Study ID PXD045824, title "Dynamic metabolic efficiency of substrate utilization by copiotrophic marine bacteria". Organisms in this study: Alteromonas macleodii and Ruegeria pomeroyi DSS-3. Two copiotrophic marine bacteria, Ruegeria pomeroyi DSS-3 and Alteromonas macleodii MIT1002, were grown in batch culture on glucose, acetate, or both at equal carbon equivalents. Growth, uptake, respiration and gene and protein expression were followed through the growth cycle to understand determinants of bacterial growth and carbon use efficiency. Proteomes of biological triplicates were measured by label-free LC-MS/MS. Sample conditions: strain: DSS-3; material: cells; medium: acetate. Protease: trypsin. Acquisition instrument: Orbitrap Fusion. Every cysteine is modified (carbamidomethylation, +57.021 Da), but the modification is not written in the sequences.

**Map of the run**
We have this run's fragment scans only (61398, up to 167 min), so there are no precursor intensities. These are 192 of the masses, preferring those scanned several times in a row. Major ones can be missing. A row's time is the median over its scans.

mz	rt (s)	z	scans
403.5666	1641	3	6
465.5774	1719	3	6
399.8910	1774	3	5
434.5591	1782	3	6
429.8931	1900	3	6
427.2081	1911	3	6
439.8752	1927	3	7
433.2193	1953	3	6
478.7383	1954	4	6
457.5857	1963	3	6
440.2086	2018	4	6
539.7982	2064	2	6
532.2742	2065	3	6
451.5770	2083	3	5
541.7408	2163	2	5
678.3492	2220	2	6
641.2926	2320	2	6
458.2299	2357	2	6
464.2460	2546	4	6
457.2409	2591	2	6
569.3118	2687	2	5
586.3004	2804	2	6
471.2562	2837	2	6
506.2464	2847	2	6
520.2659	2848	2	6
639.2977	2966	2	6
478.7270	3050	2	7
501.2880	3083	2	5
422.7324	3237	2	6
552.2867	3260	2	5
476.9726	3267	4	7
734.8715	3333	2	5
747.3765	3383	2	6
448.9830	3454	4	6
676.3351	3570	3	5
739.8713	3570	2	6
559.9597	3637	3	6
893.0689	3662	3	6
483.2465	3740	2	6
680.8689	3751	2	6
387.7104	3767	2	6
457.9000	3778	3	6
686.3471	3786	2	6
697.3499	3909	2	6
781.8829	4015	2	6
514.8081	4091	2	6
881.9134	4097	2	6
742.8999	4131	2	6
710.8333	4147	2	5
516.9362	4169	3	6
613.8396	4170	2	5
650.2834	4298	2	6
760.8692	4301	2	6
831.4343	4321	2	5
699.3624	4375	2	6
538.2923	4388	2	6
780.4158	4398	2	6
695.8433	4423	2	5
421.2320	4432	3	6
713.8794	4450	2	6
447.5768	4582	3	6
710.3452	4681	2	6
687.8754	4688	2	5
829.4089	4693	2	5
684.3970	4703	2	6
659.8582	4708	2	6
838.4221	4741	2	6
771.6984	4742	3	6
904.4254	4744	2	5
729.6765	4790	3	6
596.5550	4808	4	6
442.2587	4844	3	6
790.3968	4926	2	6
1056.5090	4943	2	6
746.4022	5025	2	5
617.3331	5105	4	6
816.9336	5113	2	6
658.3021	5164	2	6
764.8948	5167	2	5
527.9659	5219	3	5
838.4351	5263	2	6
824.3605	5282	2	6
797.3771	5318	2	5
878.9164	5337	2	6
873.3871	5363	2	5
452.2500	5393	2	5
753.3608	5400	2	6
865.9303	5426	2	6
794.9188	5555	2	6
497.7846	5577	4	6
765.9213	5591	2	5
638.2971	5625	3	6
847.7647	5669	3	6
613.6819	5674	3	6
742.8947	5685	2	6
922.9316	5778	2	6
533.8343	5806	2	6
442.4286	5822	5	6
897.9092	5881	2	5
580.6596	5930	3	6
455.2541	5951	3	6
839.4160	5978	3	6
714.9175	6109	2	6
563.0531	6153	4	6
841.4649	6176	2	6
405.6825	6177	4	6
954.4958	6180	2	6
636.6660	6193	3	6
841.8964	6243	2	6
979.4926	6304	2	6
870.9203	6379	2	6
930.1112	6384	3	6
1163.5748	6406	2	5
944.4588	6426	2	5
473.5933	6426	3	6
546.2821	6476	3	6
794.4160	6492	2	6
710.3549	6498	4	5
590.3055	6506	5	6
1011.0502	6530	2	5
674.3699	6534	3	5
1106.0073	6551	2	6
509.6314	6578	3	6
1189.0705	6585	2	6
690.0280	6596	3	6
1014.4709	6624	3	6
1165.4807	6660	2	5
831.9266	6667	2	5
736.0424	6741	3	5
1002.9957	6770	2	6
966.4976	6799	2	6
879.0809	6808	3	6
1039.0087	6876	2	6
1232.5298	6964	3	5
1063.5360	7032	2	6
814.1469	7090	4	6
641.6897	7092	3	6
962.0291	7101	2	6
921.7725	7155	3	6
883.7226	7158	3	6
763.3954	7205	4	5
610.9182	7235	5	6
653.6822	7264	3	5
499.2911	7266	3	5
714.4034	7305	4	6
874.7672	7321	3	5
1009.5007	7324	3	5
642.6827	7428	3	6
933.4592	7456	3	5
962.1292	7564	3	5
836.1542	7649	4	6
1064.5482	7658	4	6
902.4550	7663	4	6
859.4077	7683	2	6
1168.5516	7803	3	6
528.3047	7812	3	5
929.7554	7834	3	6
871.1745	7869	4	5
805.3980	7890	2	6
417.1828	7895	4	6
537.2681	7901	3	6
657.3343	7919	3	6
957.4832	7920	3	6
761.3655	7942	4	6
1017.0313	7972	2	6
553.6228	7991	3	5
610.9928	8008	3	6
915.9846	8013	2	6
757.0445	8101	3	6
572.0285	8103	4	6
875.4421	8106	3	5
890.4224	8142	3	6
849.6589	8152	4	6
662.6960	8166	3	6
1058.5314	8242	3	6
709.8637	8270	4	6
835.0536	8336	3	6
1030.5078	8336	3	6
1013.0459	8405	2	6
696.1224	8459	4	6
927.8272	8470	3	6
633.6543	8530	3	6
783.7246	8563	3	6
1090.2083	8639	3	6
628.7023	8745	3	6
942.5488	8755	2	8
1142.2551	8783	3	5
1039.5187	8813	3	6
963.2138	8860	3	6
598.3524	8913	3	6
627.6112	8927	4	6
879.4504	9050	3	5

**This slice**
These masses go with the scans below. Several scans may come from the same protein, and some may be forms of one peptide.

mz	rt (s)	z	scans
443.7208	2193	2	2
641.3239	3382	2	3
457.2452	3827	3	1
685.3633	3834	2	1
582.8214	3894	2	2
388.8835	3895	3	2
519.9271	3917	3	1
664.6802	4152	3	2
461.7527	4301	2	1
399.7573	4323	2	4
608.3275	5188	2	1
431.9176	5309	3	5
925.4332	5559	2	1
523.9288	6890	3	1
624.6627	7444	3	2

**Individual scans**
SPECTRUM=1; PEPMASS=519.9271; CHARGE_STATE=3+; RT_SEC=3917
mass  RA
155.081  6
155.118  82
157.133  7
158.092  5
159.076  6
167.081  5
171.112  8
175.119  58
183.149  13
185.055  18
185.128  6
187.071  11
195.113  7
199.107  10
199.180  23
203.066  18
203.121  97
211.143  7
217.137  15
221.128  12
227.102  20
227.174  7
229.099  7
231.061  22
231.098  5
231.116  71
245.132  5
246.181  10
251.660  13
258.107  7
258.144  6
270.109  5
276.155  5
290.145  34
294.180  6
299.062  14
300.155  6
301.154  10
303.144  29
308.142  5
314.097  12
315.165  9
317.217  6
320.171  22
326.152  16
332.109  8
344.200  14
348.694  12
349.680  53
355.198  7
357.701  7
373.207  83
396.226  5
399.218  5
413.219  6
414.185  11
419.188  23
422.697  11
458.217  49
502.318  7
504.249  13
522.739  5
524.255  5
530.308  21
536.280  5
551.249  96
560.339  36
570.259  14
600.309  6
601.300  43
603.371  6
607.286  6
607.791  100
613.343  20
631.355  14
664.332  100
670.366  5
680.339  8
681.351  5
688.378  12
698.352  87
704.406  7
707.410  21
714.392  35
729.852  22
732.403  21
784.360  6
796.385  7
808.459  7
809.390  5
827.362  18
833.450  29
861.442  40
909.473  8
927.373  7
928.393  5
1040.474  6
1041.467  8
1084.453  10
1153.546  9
Annotated peaks: 158.092 [y1-NH3] | 175.119 [y1] | 203.121 [a2] | 231.116 [b2] | 258.107 [GEA internal] | 290.145 [y2] | 300.155 [IGE internal] | 344.200 [b3] | 414.185 [y7-NH3++] | 419.188 [y3] | 422.697 [y7++] | 458.217 [y8++] | 522.739 [y9++] | 551.249 [y10++] | 607.791 [y11++] | 664.332 [y12++] | 729.852 [y13++] | 827.362 [y7-NH3] | 1084.453 [y10-NH3]
Leading candidate: VMIIGEAPGRDEDR 99%

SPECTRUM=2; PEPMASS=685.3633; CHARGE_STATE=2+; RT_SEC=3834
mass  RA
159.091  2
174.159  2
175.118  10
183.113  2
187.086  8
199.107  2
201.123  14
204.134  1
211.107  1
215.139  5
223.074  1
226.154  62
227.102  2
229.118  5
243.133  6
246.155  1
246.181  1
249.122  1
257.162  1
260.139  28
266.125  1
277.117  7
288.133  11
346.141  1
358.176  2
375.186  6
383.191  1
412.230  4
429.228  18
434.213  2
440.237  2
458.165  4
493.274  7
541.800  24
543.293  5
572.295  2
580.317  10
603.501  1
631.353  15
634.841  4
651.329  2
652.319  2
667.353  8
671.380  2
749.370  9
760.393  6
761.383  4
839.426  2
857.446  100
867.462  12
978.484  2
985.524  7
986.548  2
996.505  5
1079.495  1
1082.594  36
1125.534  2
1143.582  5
Annotated peaks: 159.091 [imm. W] | 175.118 [y1] | 199.107 [PE-CO internal] | 226.154 [PK internal] | 227.102 [PE internal] | 260.139 [a2] | 288.133 [b2] | 429.228 [y8++] | 493.274 [y9++] | 541.800 [y10++] | 631.353 [y6] | 634.841 [y11++] | 760.393 [y7] | 857.446 [y8] | 1082.594 [y10]
Leading candidate: TWPKPEGATNLR 99%
Likely interfering peptide: EVFESLSPAHQK (2+), giving 229.118 [b2] | 412.230 [y3] | 580.317 [y5] | 667.353 [y6] | 867.462 [y8] | 996.505 [y9] | 1143.582 [y10]

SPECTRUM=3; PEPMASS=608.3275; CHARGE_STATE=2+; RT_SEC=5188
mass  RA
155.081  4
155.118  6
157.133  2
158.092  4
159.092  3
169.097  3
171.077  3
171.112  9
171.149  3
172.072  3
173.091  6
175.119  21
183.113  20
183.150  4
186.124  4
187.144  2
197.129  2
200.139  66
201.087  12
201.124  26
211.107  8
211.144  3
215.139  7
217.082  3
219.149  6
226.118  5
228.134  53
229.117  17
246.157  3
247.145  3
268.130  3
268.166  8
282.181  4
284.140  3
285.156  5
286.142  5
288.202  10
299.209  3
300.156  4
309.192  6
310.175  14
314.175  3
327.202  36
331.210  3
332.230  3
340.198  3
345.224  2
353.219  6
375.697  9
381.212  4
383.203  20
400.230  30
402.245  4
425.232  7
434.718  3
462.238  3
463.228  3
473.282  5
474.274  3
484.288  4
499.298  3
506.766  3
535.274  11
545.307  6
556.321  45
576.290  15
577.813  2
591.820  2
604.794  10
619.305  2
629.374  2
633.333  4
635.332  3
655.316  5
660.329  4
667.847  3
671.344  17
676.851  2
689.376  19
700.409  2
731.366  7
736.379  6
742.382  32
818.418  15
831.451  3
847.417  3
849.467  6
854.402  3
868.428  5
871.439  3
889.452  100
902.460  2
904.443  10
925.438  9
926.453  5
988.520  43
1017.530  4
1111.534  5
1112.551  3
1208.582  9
Annotated peaks: 155.081 [PG internal] | 158.092 [y1-NH3] | 175.119 [y1] | 197.129 [VP internal] | 200.139 [a2] | 211.107 [b2-NH3] | 219.149 [VF-CO internal] | 226.118 [PGA internal] | 228.134 [b2] | 246.157 [y2] | 247.145 [VF internal] | 299.209 [a3] | 309.192 [b3-H2O] | 310.175 [b3-NH3] | 327.202 [b3] | 383.203 [y4-NH3] | 400.230 [y4] | 474.274 [b4] | 499.298 [y5] | 545.307 [b5] | 556.321 [y6] | 660.329 [b6] | 671.344 [y7] | 742.382 [y8] | 871.439 [y9-H2O] | 889.452 [y9] | 988.520 [y10]
Leading candidate: NLVFADGVPGAR 99%
Likely interfering peptide: INGLDTPWGHADAEAVR (3+), giving 285.156 [b3] | 345.224 [y3] | 731.366 [y7] | 868.428 [y8] | 1208.582 [y11]

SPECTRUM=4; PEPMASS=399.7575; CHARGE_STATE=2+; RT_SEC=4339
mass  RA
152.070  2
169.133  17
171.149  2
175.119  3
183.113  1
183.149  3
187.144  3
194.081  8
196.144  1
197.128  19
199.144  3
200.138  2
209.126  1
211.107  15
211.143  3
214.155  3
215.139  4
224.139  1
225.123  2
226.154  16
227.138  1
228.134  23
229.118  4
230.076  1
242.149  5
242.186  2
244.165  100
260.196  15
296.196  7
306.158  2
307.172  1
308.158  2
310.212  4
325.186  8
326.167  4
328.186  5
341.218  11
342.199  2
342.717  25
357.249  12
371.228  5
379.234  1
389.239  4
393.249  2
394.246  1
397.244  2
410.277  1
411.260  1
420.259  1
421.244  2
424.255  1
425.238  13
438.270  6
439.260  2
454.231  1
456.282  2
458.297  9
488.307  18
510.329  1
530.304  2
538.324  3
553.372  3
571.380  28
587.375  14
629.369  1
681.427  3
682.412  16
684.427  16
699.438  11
Annotated peaks: 187.144 [LT-CO internal] | 197.128 [LT-H2O internal] | 200.138 [a2] | 211.107 [b2-NH3] | 214.155 [QL-CO internal] | 215.139 [LT internal] | 226.154 [y2-H2O] | 227.138 [y2-NH3] | 228.134 [b2] | 242.149 [QL internal] | 244.165 [y2] | 341.218 [b3] | 357.249 [y3] | 424.255 [b4-H2O] | 425.238 [b4-NH3] | 456.282 [QLTL internal] | 458.297 [y4] | 538.324 [b5-NH3] | 553.372 [y5-H2O] | 571.380 [y5] | 681.427 [y6-H2O] | 682.412 [y6-NH3] | 699.438 [y6]
Leading candidate: VQLTLPK 99%
Likely interfering peptide: IPVVELK (2+), giving 211.143 [b2] | 260.196 [y2] | 310.212 [b3] | 389.239 [y3] | 488.307 [y4] | 587.375 [y5] | 684.427 [y6]

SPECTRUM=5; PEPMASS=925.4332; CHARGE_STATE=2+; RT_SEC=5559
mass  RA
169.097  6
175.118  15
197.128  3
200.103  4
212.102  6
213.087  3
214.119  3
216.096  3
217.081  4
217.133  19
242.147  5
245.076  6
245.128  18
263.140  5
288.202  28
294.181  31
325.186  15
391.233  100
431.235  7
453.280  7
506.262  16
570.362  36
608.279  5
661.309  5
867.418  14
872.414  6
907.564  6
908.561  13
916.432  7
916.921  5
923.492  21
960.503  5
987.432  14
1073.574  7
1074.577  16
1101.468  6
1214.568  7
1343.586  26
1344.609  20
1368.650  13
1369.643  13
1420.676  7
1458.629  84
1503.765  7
Annotated peaks: 213.087 [DP internal] | 217.081 [a2] | 217.133 [PF-CO internal] | 245.076 [b2] | 245.128 [PF internal] | 294.181 [y2] | 391.233 [y3] | 506.262 [y4] | 867.418 [y15++] | 872.414 [b8] | 916.432 [precursor-NH3++] | 987.432 [b9] | 1101.468 [b10] | 1214.568 [b11] | 1343.586 [b12] | 1458.629 [b13]
Leading candidate: DEATGERLDNLEDPFK via the M+1 peak 99%

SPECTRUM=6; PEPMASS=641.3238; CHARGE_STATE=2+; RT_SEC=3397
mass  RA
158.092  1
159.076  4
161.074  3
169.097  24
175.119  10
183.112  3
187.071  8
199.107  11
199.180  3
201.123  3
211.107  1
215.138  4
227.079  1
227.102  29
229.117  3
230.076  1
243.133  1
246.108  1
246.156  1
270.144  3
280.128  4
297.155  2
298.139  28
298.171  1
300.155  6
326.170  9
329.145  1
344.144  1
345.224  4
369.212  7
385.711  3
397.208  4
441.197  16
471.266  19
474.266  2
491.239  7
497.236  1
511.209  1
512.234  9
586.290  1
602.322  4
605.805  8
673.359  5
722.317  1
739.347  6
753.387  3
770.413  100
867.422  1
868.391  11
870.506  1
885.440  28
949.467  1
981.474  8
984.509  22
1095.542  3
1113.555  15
Annotated peaks: 158.092 [y1-NH3] | 169.097 [b2] | 175.119 [y1] | 199.107 [PE-CO internal] | 201.123 [EV-CO internal] | 211.107 [EV-H2O internal] | 227.102 [PE internal] | 229.117 [EV internal] | 270.144 [a3] | 280.128 [b3-H2O] | 297.155 [PAQ internal] | 298.139 [b3] | 300.155 [EAV internal] | 326.170 [PEV internal] | 329.145 [AQE internal] | 344.144 [EVD internal] | 345.224 [y3] | 369.212 [a4] | 385.711 [y7++] | 397.208 [b4] | 441.197 [PEVD internal] | 474.266 [y4] | 497.236 [PAQEA internal] | 512.234 [b5] | 602.322 [y5] | 605.805 [y11++] | 673.359 [y6] | 753.387 [y7-NH3] | 770.413 [y7] | 867.422 [y8-H2O] | 885.440 [y8] | 984.509 [y9] | 1095.542 [y10-H2O] | 1113.555 [y10]
Leading candidate: APEVDPAQEAVR 99%

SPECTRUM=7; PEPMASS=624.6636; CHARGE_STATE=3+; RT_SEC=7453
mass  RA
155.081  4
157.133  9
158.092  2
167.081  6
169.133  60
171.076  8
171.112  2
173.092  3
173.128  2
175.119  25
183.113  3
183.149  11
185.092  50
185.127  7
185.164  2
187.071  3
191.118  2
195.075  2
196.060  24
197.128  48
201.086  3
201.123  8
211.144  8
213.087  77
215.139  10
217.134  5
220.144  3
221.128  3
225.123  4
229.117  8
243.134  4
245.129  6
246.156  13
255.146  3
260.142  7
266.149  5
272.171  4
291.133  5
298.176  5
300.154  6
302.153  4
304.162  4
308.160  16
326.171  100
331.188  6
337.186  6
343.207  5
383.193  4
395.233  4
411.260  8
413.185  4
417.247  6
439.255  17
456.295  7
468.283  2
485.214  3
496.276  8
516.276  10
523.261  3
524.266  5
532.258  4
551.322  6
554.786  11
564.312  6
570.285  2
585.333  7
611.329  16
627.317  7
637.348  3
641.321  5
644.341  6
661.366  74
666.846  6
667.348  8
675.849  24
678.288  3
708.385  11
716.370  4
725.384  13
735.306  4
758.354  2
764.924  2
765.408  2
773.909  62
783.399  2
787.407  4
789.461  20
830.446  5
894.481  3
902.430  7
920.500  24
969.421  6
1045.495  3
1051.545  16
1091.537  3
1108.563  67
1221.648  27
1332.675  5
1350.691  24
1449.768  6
Annotated peaks: 158.092 [y1-NH3] | 169.133 [PV-CO internal] | 171.112 [IG internal] | 175.119 [y1] | 183.149 [PL-CO internal] | 185.092 [a2] | 195.075 [b2-H2O] | 197.128 [PV internal] | 201.123 [VE-CO internal] | 211.144 [PL internal] | 213.087 [b2] | 215.139 [EI-CO internal] | 217.134 [PF-CO internal] | 225.123 [EI-H2O internal] | 229.117 [VE internal] | 243.134 [EI internal] | 245.129 [PF internal] | 260.142 [MK internal] | 298.176 [a3] | 300.154 [EIG internal] | 302.153 [IGM internal] | 304.162 [y2] | 308.160 [b3-H2O] | 326.171 [b3] | 331.188 [y5++] | 395.233 [y6++] | 417.247 [y3] | 439.255 [LPVE internal] | 496.276 [PVEIG internal] | 516.276 [y13+++] | 554.786 [y9++] | 564.312 [y4] | 611.329 [y10++] | 627.317 [PVEIGM internal] | 644.341 [y5-NH3] | 661.366 [y5] | 666.846 [y11-H2O++] | 667.348 [y11-H2O++ 13C] | 675.849 [y11++] | 725.384 [y12++] | 773.909 [y13++] | 789.461 [y6] | 830.446 [y14++] | 920.500 [y7] | 1051.545 [y8] | 1091.537 [y9-NH3] | 1108.563 [y9] | 1221.648 [y10] | 1332.675 [y11-H2O] | 1350.691 [y11] | 1449.768 [y12]
Leading candidate: DPLPVEIGMMKPFLER 99%
Likely interfering peptide: GTGHGIAPDGLSVALAFMR (3+), giving 523.261 [b6] | 524.266 [y4] | 637.348 [y5] | 708.385 [y6] | 894.481 [y8]

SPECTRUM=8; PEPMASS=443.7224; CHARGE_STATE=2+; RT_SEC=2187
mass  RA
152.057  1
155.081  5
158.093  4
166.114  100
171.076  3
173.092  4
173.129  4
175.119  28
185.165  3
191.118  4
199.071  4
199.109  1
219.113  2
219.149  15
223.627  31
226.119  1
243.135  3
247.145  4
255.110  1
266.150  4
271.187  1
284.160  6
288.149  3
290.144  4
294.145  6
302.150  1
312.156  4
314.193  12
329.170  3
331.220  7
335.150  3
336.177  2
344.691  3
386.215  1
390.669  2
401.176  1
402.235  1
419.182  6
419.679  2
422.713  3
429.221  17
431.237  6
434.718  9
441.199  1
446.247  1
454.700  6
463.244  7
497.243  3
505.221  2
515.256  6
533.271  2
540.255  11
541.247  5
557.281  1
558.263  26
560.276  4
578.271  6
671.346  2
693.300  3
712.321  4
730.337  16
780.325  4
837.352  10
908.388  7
Annotated peaks: 158.093 [y1-NH3] | 171.076 [a2] | 175.119 [y1] | 199.071 [b2] | 284.160 [a3] | 288.149 [y4++] | 294.145 [b3-H2O] | 312.156 [b3] | 314.193 [y2-NH3] | 331.220 [y2] | 336.177 [y5-NH3++] | 344.691 [y5++] | 401.176 [EDR internal] | 429.221 [y3-NH3] | 434.718 [precursor-H2O++] | 441.199 [b4] | 446.247 [y3] | 557.281 [y4-H2O] | 558.263 [y4-NH3] | 671.346 [y5-NH3] | 712.321 [b6]
Leading candidate: (-17.03)-QSIEDRR 90%
Likely interfering peptide: VFATAGSDDKCR (3+), giving 247.145 [b2] | 335.150 [y2] | 463.244 [y3] | 578.271 [y4] | 693.300 [y5] | 780.325 [y6] | 837.352 [y7] | 908.388 [y8]

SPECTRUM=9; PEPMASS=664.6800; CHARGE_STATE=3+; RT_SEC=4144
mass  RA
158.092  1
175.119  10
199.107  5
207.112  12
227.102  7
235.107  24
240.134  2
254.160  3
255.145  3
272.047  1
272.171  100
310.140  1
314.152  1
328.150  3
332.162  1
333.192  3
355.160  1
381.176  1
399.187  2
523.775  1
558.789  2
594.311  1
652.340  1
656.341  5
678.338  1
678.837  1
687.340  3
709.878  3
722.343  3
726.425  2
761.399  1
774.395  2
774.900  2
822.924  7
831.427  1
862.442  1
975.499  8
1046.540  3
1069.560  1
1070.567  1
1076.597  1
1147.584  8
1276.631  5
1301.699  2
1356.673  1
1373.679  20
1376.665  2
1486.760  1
Annotated peaks: 158.092 [y1-NH3] | 175.119 [y1] | 199.107 [PE-CO internal] | 207.112 [a2] | 227.102 [PE internal] | 235.107 [b2] | 254.160 [y2-H2O] | 255.145 [y2-NH3] | 272.171 [y2] | 310.140 [PET-H2O internal] | 328.150 [PET internal] | 355.160 [AADP internal] | 399.187 [PETA internal] | 652.340 [PETAPR internal] | 709.878 [y14++] | 774.395 [y15++] | 774.900 [y15++ 13C] | 822.924 [y16++] | 975.499 [y10-H2O]
Leading candidate: YALPETAPRPPAQAAADPR 90%

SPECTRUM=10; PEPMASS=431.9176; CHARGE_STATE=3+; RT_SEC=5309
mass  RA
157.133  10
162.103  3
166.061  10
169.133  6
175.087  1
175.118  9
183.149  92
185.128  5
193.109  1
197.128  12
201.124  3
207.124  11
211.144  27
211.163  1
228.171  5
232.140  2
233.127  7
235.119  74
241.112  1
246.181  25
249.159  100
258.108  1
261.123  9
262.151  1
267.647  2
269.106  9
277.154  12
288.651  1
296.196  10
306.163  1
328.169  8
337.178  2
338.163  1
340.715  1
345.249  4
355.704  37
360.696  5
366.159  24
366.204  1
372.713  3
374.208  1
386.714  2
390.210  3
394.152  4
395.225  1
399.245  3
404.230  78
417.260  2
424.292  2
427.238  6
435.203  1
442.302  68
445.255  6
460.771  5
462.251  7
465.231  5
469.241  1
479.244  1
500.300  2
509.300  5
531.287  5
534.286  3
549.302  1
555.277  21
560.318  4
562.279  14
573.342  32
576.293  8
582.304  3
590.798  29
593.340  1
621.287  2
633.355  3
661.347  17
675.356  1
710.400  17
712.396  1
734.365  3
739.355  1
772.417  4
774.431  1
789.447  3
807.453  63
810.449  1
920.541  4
Annotated peaks: 169.133 [PV-CO internal] | 183.149 [PL-CO internal] | 197.128 [PV internal] | 207.124 [PH-CO internal] | 211.144 [PL internal] | 228.171 [y2-H2O] | 233.127 [YP-CO internal] | 235.119 [PH internal] | 241.112 [HM-CO internal] | 246.181 [y2] | 249.159 [a2] | 261.123 [YP internal] | 269.106 [HM internal] | 277.154 [b2] | 296.196 [PVV internal] | 328.169 [MPV internal] | 345.249 [y3] | 355.704 [y6++] | 366.159 [PHM internal] | 374.208 [b3] | 404.230 [y7++] | 424.292 [y4-H2O] | 427.238 [MPVV internal] | 442.302 [y4] | 445.255 [PLPH internal] | 460.771 [y8++] | 465.231 [HMPV internal] | 479.244 [LPHM internal] | 509.300 [y9++] | 562.279 [PHMPV internal] | 573.342 [y5] | 576.293 [PLPHM internal] | 661.347 [PHMPVV internal] | 710.400 [y6] | 807.453 [y7] | 920.541 [y8]
Leading candidate: IYPLPHMPVVK 99%

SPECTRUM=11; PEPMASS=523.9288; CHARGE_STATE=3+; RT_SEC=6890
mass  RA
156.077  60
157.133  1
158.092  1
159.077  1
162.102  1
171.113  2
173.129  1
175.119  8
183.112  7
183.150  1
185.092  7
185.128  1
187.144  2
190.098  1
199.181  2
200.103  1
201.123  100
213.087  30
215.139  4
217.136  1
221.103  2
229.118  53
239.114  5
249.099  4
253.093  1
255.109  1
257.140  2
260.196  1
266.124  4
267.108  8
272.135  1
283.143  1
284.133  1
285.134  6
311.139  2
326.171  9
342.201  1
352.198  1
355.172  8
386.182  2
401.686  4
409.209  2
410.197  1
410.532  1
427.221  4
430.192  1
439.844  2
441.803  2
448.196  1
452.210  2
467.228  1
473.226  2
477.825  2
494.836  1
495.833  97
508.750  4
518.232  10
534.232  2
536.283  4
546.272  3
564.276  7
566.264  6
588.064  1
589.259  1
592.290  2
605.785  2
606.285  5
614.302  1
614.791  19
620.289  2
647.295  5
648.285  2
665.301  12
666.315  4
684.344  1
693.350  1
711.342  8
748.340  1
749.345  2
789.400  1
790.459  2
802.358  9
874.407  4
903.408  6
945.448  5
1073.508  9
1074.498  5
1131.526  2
Annotated peaks: 156.077 [y1] | 185.092 [PD-CO internal] | 187.144 [LT-CO internal] | 200.103 [AQ internal] | 201.123 [a2] | 213.087 [PD internal] | 215.139 [LT internal] | 221.103 [TH-H2O internal] | 229.118 [b2] | 239.114 [TH internal] | 257.140 [HF-CO internal] | 266.124 [y2-H2O] | 267.108 [y2-NH3] | 283.143 [FY-CO internal] | 284.133 [y2] | 285.134 [HF internal] | 311.139 [FY internal] | 326.171 [IPD internal] | 342.201 [b3] | 352.198 [LTH internal] | 355.172 [y3] | 386.182 [THF internal] | 401.686 [y6++] | 410.197 [y10+++] | 410.532 [y10+++ 13C] | 427.221 [PDLT internal] | 448.196 [HFY internal] | 452.210 [y7++] | 467.228 [DLTH internal] | 508.750 [y8++] | 518.232 [y4] | 564.276 [PDLTH internal] | 566.264 [y9++] | 605.785 [y10-H2O++] | 614.791 [y10++] | 648.285 [y5-NH3] | 665.301 [y5] | 711.342 [PDLTHF internal] | 802.358 [y6] | 903.408 [y7] | 1131.526 [y9]
Leading candidate: DLIPDLTHFYAQH 99%

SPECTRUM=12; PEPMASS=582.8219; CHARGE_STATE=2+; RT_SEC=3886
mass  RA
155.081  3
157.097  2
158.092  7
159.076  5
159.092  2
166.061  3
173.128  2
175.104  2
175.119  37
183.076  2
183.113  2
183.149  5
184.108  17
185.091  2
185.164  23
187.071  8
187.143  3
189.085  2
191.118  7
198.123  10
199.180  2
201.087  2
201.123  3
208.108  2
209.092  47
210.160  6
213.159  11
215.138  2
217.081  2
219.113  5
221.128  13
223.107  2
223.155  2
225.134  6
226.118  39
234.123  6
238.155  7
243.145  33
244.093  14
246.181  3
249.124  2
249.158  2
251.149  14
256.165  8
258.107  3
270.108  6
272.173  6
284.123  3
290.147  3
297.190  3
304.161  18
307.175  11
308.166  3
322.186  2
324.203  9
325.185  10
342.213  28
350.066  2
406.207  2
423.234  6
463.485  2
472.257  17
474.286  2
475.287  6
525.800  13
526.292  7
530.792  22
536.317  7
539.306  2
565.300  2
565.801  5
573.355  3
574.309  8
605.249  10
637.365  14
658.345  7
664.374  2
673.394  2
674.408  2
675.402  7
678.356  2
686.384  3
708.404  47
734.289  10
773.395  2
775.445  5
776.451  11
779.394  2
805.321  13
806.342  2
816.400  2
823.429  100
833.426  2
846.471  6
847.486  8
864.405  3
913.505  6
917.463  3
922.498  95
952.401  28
Annotated peaks: 158.092 [y1-NH3] | 159.076 [DA-CO internal] | 175.119 [y1] | 187.071 [DA internal] | 187.143 [TL-CO internal] | 215.138 [TL internal] | 221.128 [TF-CO internal] | 225.134 [b2-H2O] | 226.118 [b2-NH3] | 243.145 [b2] | 249.124 [TF internal] | 322.186 [y2] | 324.203 [b3-H2O] | 325.185 [b3-NH3] | 342.213 [b3] | 406.207 [y3-NH3] | 423.234 [y3] | 525.800 [y9++] | 536.317 [y4] | 574.309 [precursor-NH3++] | 637.365 [y5] | 708.404 [y6] | 823.429 [y7] | 922.498 [y8]
Leading candidate: NKVDATLTFR 99%

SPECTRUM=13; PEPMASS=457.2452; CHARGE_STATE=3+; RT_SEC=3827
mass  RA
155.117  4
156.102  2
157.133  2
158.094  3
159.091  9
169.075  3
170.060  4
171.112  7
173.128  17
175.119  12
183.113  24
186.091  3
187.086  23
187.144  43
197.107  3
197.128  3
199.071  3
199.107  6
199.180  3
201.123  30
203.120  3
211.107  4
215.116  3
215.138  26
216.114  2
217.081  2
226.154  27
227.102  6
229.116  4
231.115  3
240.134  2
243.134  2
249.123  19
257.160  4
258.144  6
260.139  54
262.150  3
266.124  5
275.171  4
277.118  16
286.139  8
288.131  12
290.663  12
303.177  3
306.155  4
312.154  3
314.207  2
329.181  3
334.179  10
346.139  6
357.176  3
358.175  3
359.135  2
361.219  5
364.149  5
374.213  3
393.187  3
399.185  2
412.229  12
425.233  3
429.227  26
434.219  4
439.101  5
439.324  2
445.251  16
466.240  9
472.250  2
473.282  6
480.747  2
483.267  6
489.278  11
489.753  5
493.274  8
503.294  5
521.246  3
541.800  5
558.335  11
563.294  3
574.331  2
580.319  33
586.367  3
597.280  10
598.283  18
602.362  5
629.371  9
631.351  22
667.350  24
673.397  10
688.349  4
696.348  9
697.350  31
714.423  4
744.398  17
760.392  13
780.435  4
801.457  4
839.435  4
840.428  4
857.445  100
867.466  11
Same neutral mass as scan 2, at another charge and at about the same time. Shared peaks include that scan's b2, y1, y6, y7, y8, y8++, y9++ and y10++.
Annotated peaks: 158.094 [y1-NH3] | 159.091 [imm. W] | 175.119 [y1] | 260.139 [a2] | 288.131 [b2] | 329.181 [TNL internal] | 429.227 [y8++] | 434.219 [b8++] | 493.274 [y9++] | 503.294 [y4] | 541.800 [y10++] | 574.331 [y5] | 631.351 [y6] | 760.392 [y7] | 839.435 [y8-H2O] | 857.445 [y8]
Leading candidate: TWPKPEGATNLR 99%
Likely interfering peptide: EVFESLSPAHQK (3+), giving 229.116 [b2] | 275.171 [y2] | 412.229 [y3] | 483.267 [y4] | 580.319 [y5] | 667.350 [y6] | 780.435 [y7] | 867.466 [y8]

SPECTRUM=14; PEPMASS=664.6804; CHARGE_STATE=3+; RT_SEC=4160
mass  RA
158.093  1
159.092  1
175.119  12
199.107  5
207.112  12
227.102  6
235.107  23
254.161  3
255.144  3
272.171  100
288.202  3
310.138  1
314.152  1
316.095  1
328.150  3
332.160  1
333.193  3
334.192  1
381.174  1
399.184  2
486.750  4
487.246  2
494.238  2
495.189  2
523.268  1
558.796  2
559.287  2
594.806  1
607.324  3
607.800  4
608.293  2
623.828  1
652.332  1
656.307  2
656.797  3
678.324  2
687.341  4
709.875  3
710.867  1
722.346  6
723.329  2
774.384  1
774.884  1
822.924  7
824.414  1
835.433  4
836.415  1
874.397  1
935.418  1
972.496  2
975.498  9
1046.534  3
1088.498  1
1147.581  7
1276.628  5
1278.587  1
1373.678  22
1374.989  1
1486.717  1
Same precursor as scan 9 and at about the same time. Shared peaks include scan 9's b2, y1, y2, y14++ and y16++.
Annotated peaks: 158.093 [y1-NH3] | 175.119 [y1] | 199.107 [PE-CO internal] | 207.112 [a2] | 227.102 [PE internal] | 235.107 [b2] | 254.161 [y2-H2O] | 255.144 [y2-NH3] | 272.171 [y2] | 310.138 [PET-H2O internal] | 328.150 [PET internal] | 399.184 [PETA internal] | 623.828 [y12++] | 709.875 [y14++] | 822.924 [y16++] | 975.498 [y10-H2O]
Leading candidate: YALPETAPRPPAQAAADPR 90%

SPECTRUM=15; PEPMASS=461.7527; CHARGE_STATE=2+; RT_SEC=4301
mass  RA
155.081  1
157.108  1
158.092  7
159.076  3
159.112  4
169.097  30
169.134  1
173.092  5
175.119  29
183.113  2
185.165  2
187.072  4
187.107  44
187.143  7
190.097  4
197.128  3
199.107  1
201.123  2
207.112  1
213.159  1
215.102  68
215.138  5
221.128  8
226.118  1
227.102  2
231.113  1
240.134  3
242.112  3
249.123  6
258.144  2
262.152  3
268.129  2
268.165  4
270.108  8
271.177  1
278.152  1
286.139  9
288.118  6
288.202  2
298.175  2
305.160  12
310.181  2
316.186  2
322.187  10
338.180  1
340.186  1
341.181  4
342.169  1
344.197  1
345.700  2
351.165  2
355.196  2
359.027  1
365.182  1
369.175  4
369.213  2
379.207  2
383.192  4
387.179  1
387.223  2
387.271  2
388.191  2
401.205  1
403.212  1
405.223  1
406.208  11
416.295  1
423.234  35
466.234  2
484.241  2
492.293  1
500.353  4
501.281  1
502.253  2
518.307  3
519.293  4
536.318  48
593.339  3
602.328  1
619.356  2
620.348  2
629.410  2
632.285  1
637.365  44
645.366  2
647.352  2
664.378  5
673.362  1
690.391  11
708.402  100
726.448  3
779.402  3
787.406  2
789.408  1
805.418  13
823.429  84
Relative to scan 12, this peptide measures about 242.14 Da lighter. Shared peaks include that scan's y1, y2, y3, y4, y5, y6 and y7.
Annotated peaks: 155.081 [AT-H2O internal] | 157.108 [y1-H2O] | 158.092 [y1-NH3] | 159.076 [DA-CO internal] | 173.092 [AT internal] | 175.119 [y1] | 187.072 [DA internal] | 187.107 [a2] | 187.143 [TL-CO internal] | 197.128 [TL-H2O internal] | 215.102 [b2] | 215.138 [TL internal] | 221.128 [TF-CO internal] | 231.113 [TF-H2O internal] | 249.123 [TF internal] | 258.144 [a3] | 268.129 [b3-H2O] | 270.108 [DAT-H2O internal] | 286.139 [b3] | 288.118 [DAT internal] | 298.175 [TLT-H2O internal] | 305.160 [y2-NH3] | 310.181 [y5-H2O++] | 316.186 [TLT internal] | 322.187 [y2] | 345.700 [y6-H2O++] | 369.175 [b4-H2O] | 387.223 [ATLT internal] | 401.205 [DATL internal] | 403.212 [y7-H2O++] | 405.223 [y3-H2O] | 406.208 [y3-NH3] | 423.234 [y3] | 518.307 [y4-H2O] | 519.293 [y4-NH3] | 536.318 [y4] | 619.356 [y5-H2O] | 637.365 [y5] | 690.391 [y6-H2O] | 708.402 [y6] | 805.418 [y7-H2O] | 823.429 [y7]
Leading candidate: VDATLTFR 99%

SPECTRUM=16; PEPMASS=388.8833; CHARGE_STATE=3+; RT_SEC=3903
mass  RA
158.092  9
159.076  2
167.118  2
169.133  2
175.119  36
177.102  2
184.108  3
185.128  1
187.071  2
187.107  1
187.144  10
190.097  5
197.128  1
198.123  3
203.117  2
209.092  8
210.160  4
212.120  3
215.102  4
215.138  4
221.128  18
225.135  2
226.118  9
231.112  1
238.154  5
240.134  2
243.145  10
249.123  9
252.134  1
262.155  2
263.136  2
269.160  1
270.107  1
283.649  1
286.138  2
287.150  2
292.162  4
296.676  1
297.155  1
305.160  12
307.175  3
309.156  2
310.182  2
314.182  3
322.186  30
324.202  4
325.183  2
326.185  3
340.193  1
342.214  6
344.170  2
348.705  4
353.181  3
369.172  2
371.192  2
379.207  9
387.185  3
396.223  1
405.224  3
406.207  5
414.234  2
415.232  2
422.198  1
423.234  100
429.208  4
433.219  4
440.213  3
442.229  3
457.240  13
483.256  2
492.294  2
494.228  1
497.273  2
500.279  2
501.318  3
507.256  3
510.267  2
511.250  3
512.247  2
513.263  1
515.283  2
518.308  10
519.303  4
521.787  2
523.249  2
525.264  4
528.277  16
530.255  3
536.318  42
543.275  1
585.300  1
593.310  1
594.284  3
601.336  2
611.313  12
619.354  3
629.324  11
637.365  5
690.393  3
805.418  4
Same neutral mass as scan 12, in a different charge state and at about the same time. Recurring here: scan 12's b2, b3, y1, y2, y3, y4 and y5.
Annotated peaks: 158.092 [y1-NH3] | 159.076 [DA-CO internal] | 175.119 [y1] | 187.071 [DA internal] | 187.107 [VD-CO internal] | 187.144 [TL-CO internal] | 197.128 [TL-H2O internal] | 203.117 [y3-H2O++] | 212.120 [y3++] | 215.102 [VD internal] | 215.138 [TL internal] | 221.128 [TF-CO internal] | 225.135 [b2-H2O] | 226.118 [b2-NH3] | 231.112 [TF-H2O internal] | 243.145 [b2] | 249.123 [TF internal] | 286.138 [VDA internal] | 305.160 [y2-NH3] | 310.182 [y5-H2O++] | 322.186 [y2] | 324.202 [b3-H2O] | 325.183 [b3-NH3] | 342.214 [b3] | 387.185 [VDAT internal] | 405.224 [y3-H2O] | 406.207 [y3-NH3] | 414.234 [KVDA internal] | 423.234 [y3] | 440.213 [b4-NH3] | 457.240 [b4] | 500.279 [a5] | 510.267 [b5-H2O] | 511.250 [b5-NH3] | 518.308 [y4-H2O] | 528.277 [b5] | 536.318 [y4] | 611.313 [b6-H2O] | 619.354 [y5-H2O] | 629.324 [b6] | 637.365 [y5] | 690.393 [y6-H2O] | 805.418 [y7-H2O]
Leading candidate: NKVDATLTFR 99%

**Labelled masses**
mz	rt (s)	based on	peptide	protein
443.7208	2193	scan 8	(-17.03)-QSIEDRR	sdhB
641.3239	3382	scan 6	APEVDPAQEAVR	udgA
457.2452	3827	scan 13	TWPKPEGATNLR	sdhB
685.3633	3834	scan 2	TWPKPEGATNLR	sdhB
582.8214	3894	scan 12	NKVDATLTFR	sdhB
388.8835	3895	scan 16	NKVDATLTFR	sdhB
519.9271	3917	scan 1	VMIIGEAPGRDEDR	udgA
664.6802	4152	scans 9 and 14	YALPETAPRPPAQAAADPR	udgA
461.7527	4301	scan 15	VDATLTFR	sdhB
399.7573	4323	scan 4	VQLTLPK	sdhB
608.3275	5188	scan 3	NLVFADGVPGAR	udgA
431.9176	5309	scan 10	IYPLPHMPVVK	sdhB
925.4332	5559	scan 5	DEATGERLDNLEDPFK via the M+1 peak	sdhB
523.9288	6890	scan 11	DLIPDLTHFYAQH	sdhB
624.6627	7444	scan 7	DPLPVEIGMMKPFLER	udgA

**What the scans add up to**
- Scans 1, 3, 6, 7, 9 and 14: 5 peptides of Type-4 uracil-DNA glycosylase (udgA, Q5LX74). These scans cover residues 34-52, 63-74, 103-128 and 171-186 of its 261 residues.
- Scans 2, 4, 5, 8, 10, 11, 12, 13, 15 and 16: 8 peptides of Succinate dehydrogenase iron-sulfur subunit (sdhB, Q5LXE7). These scans cover residues 2-8, 17-28, 68-77, 113-136, 156-162 and 208-223 of its 259 residues.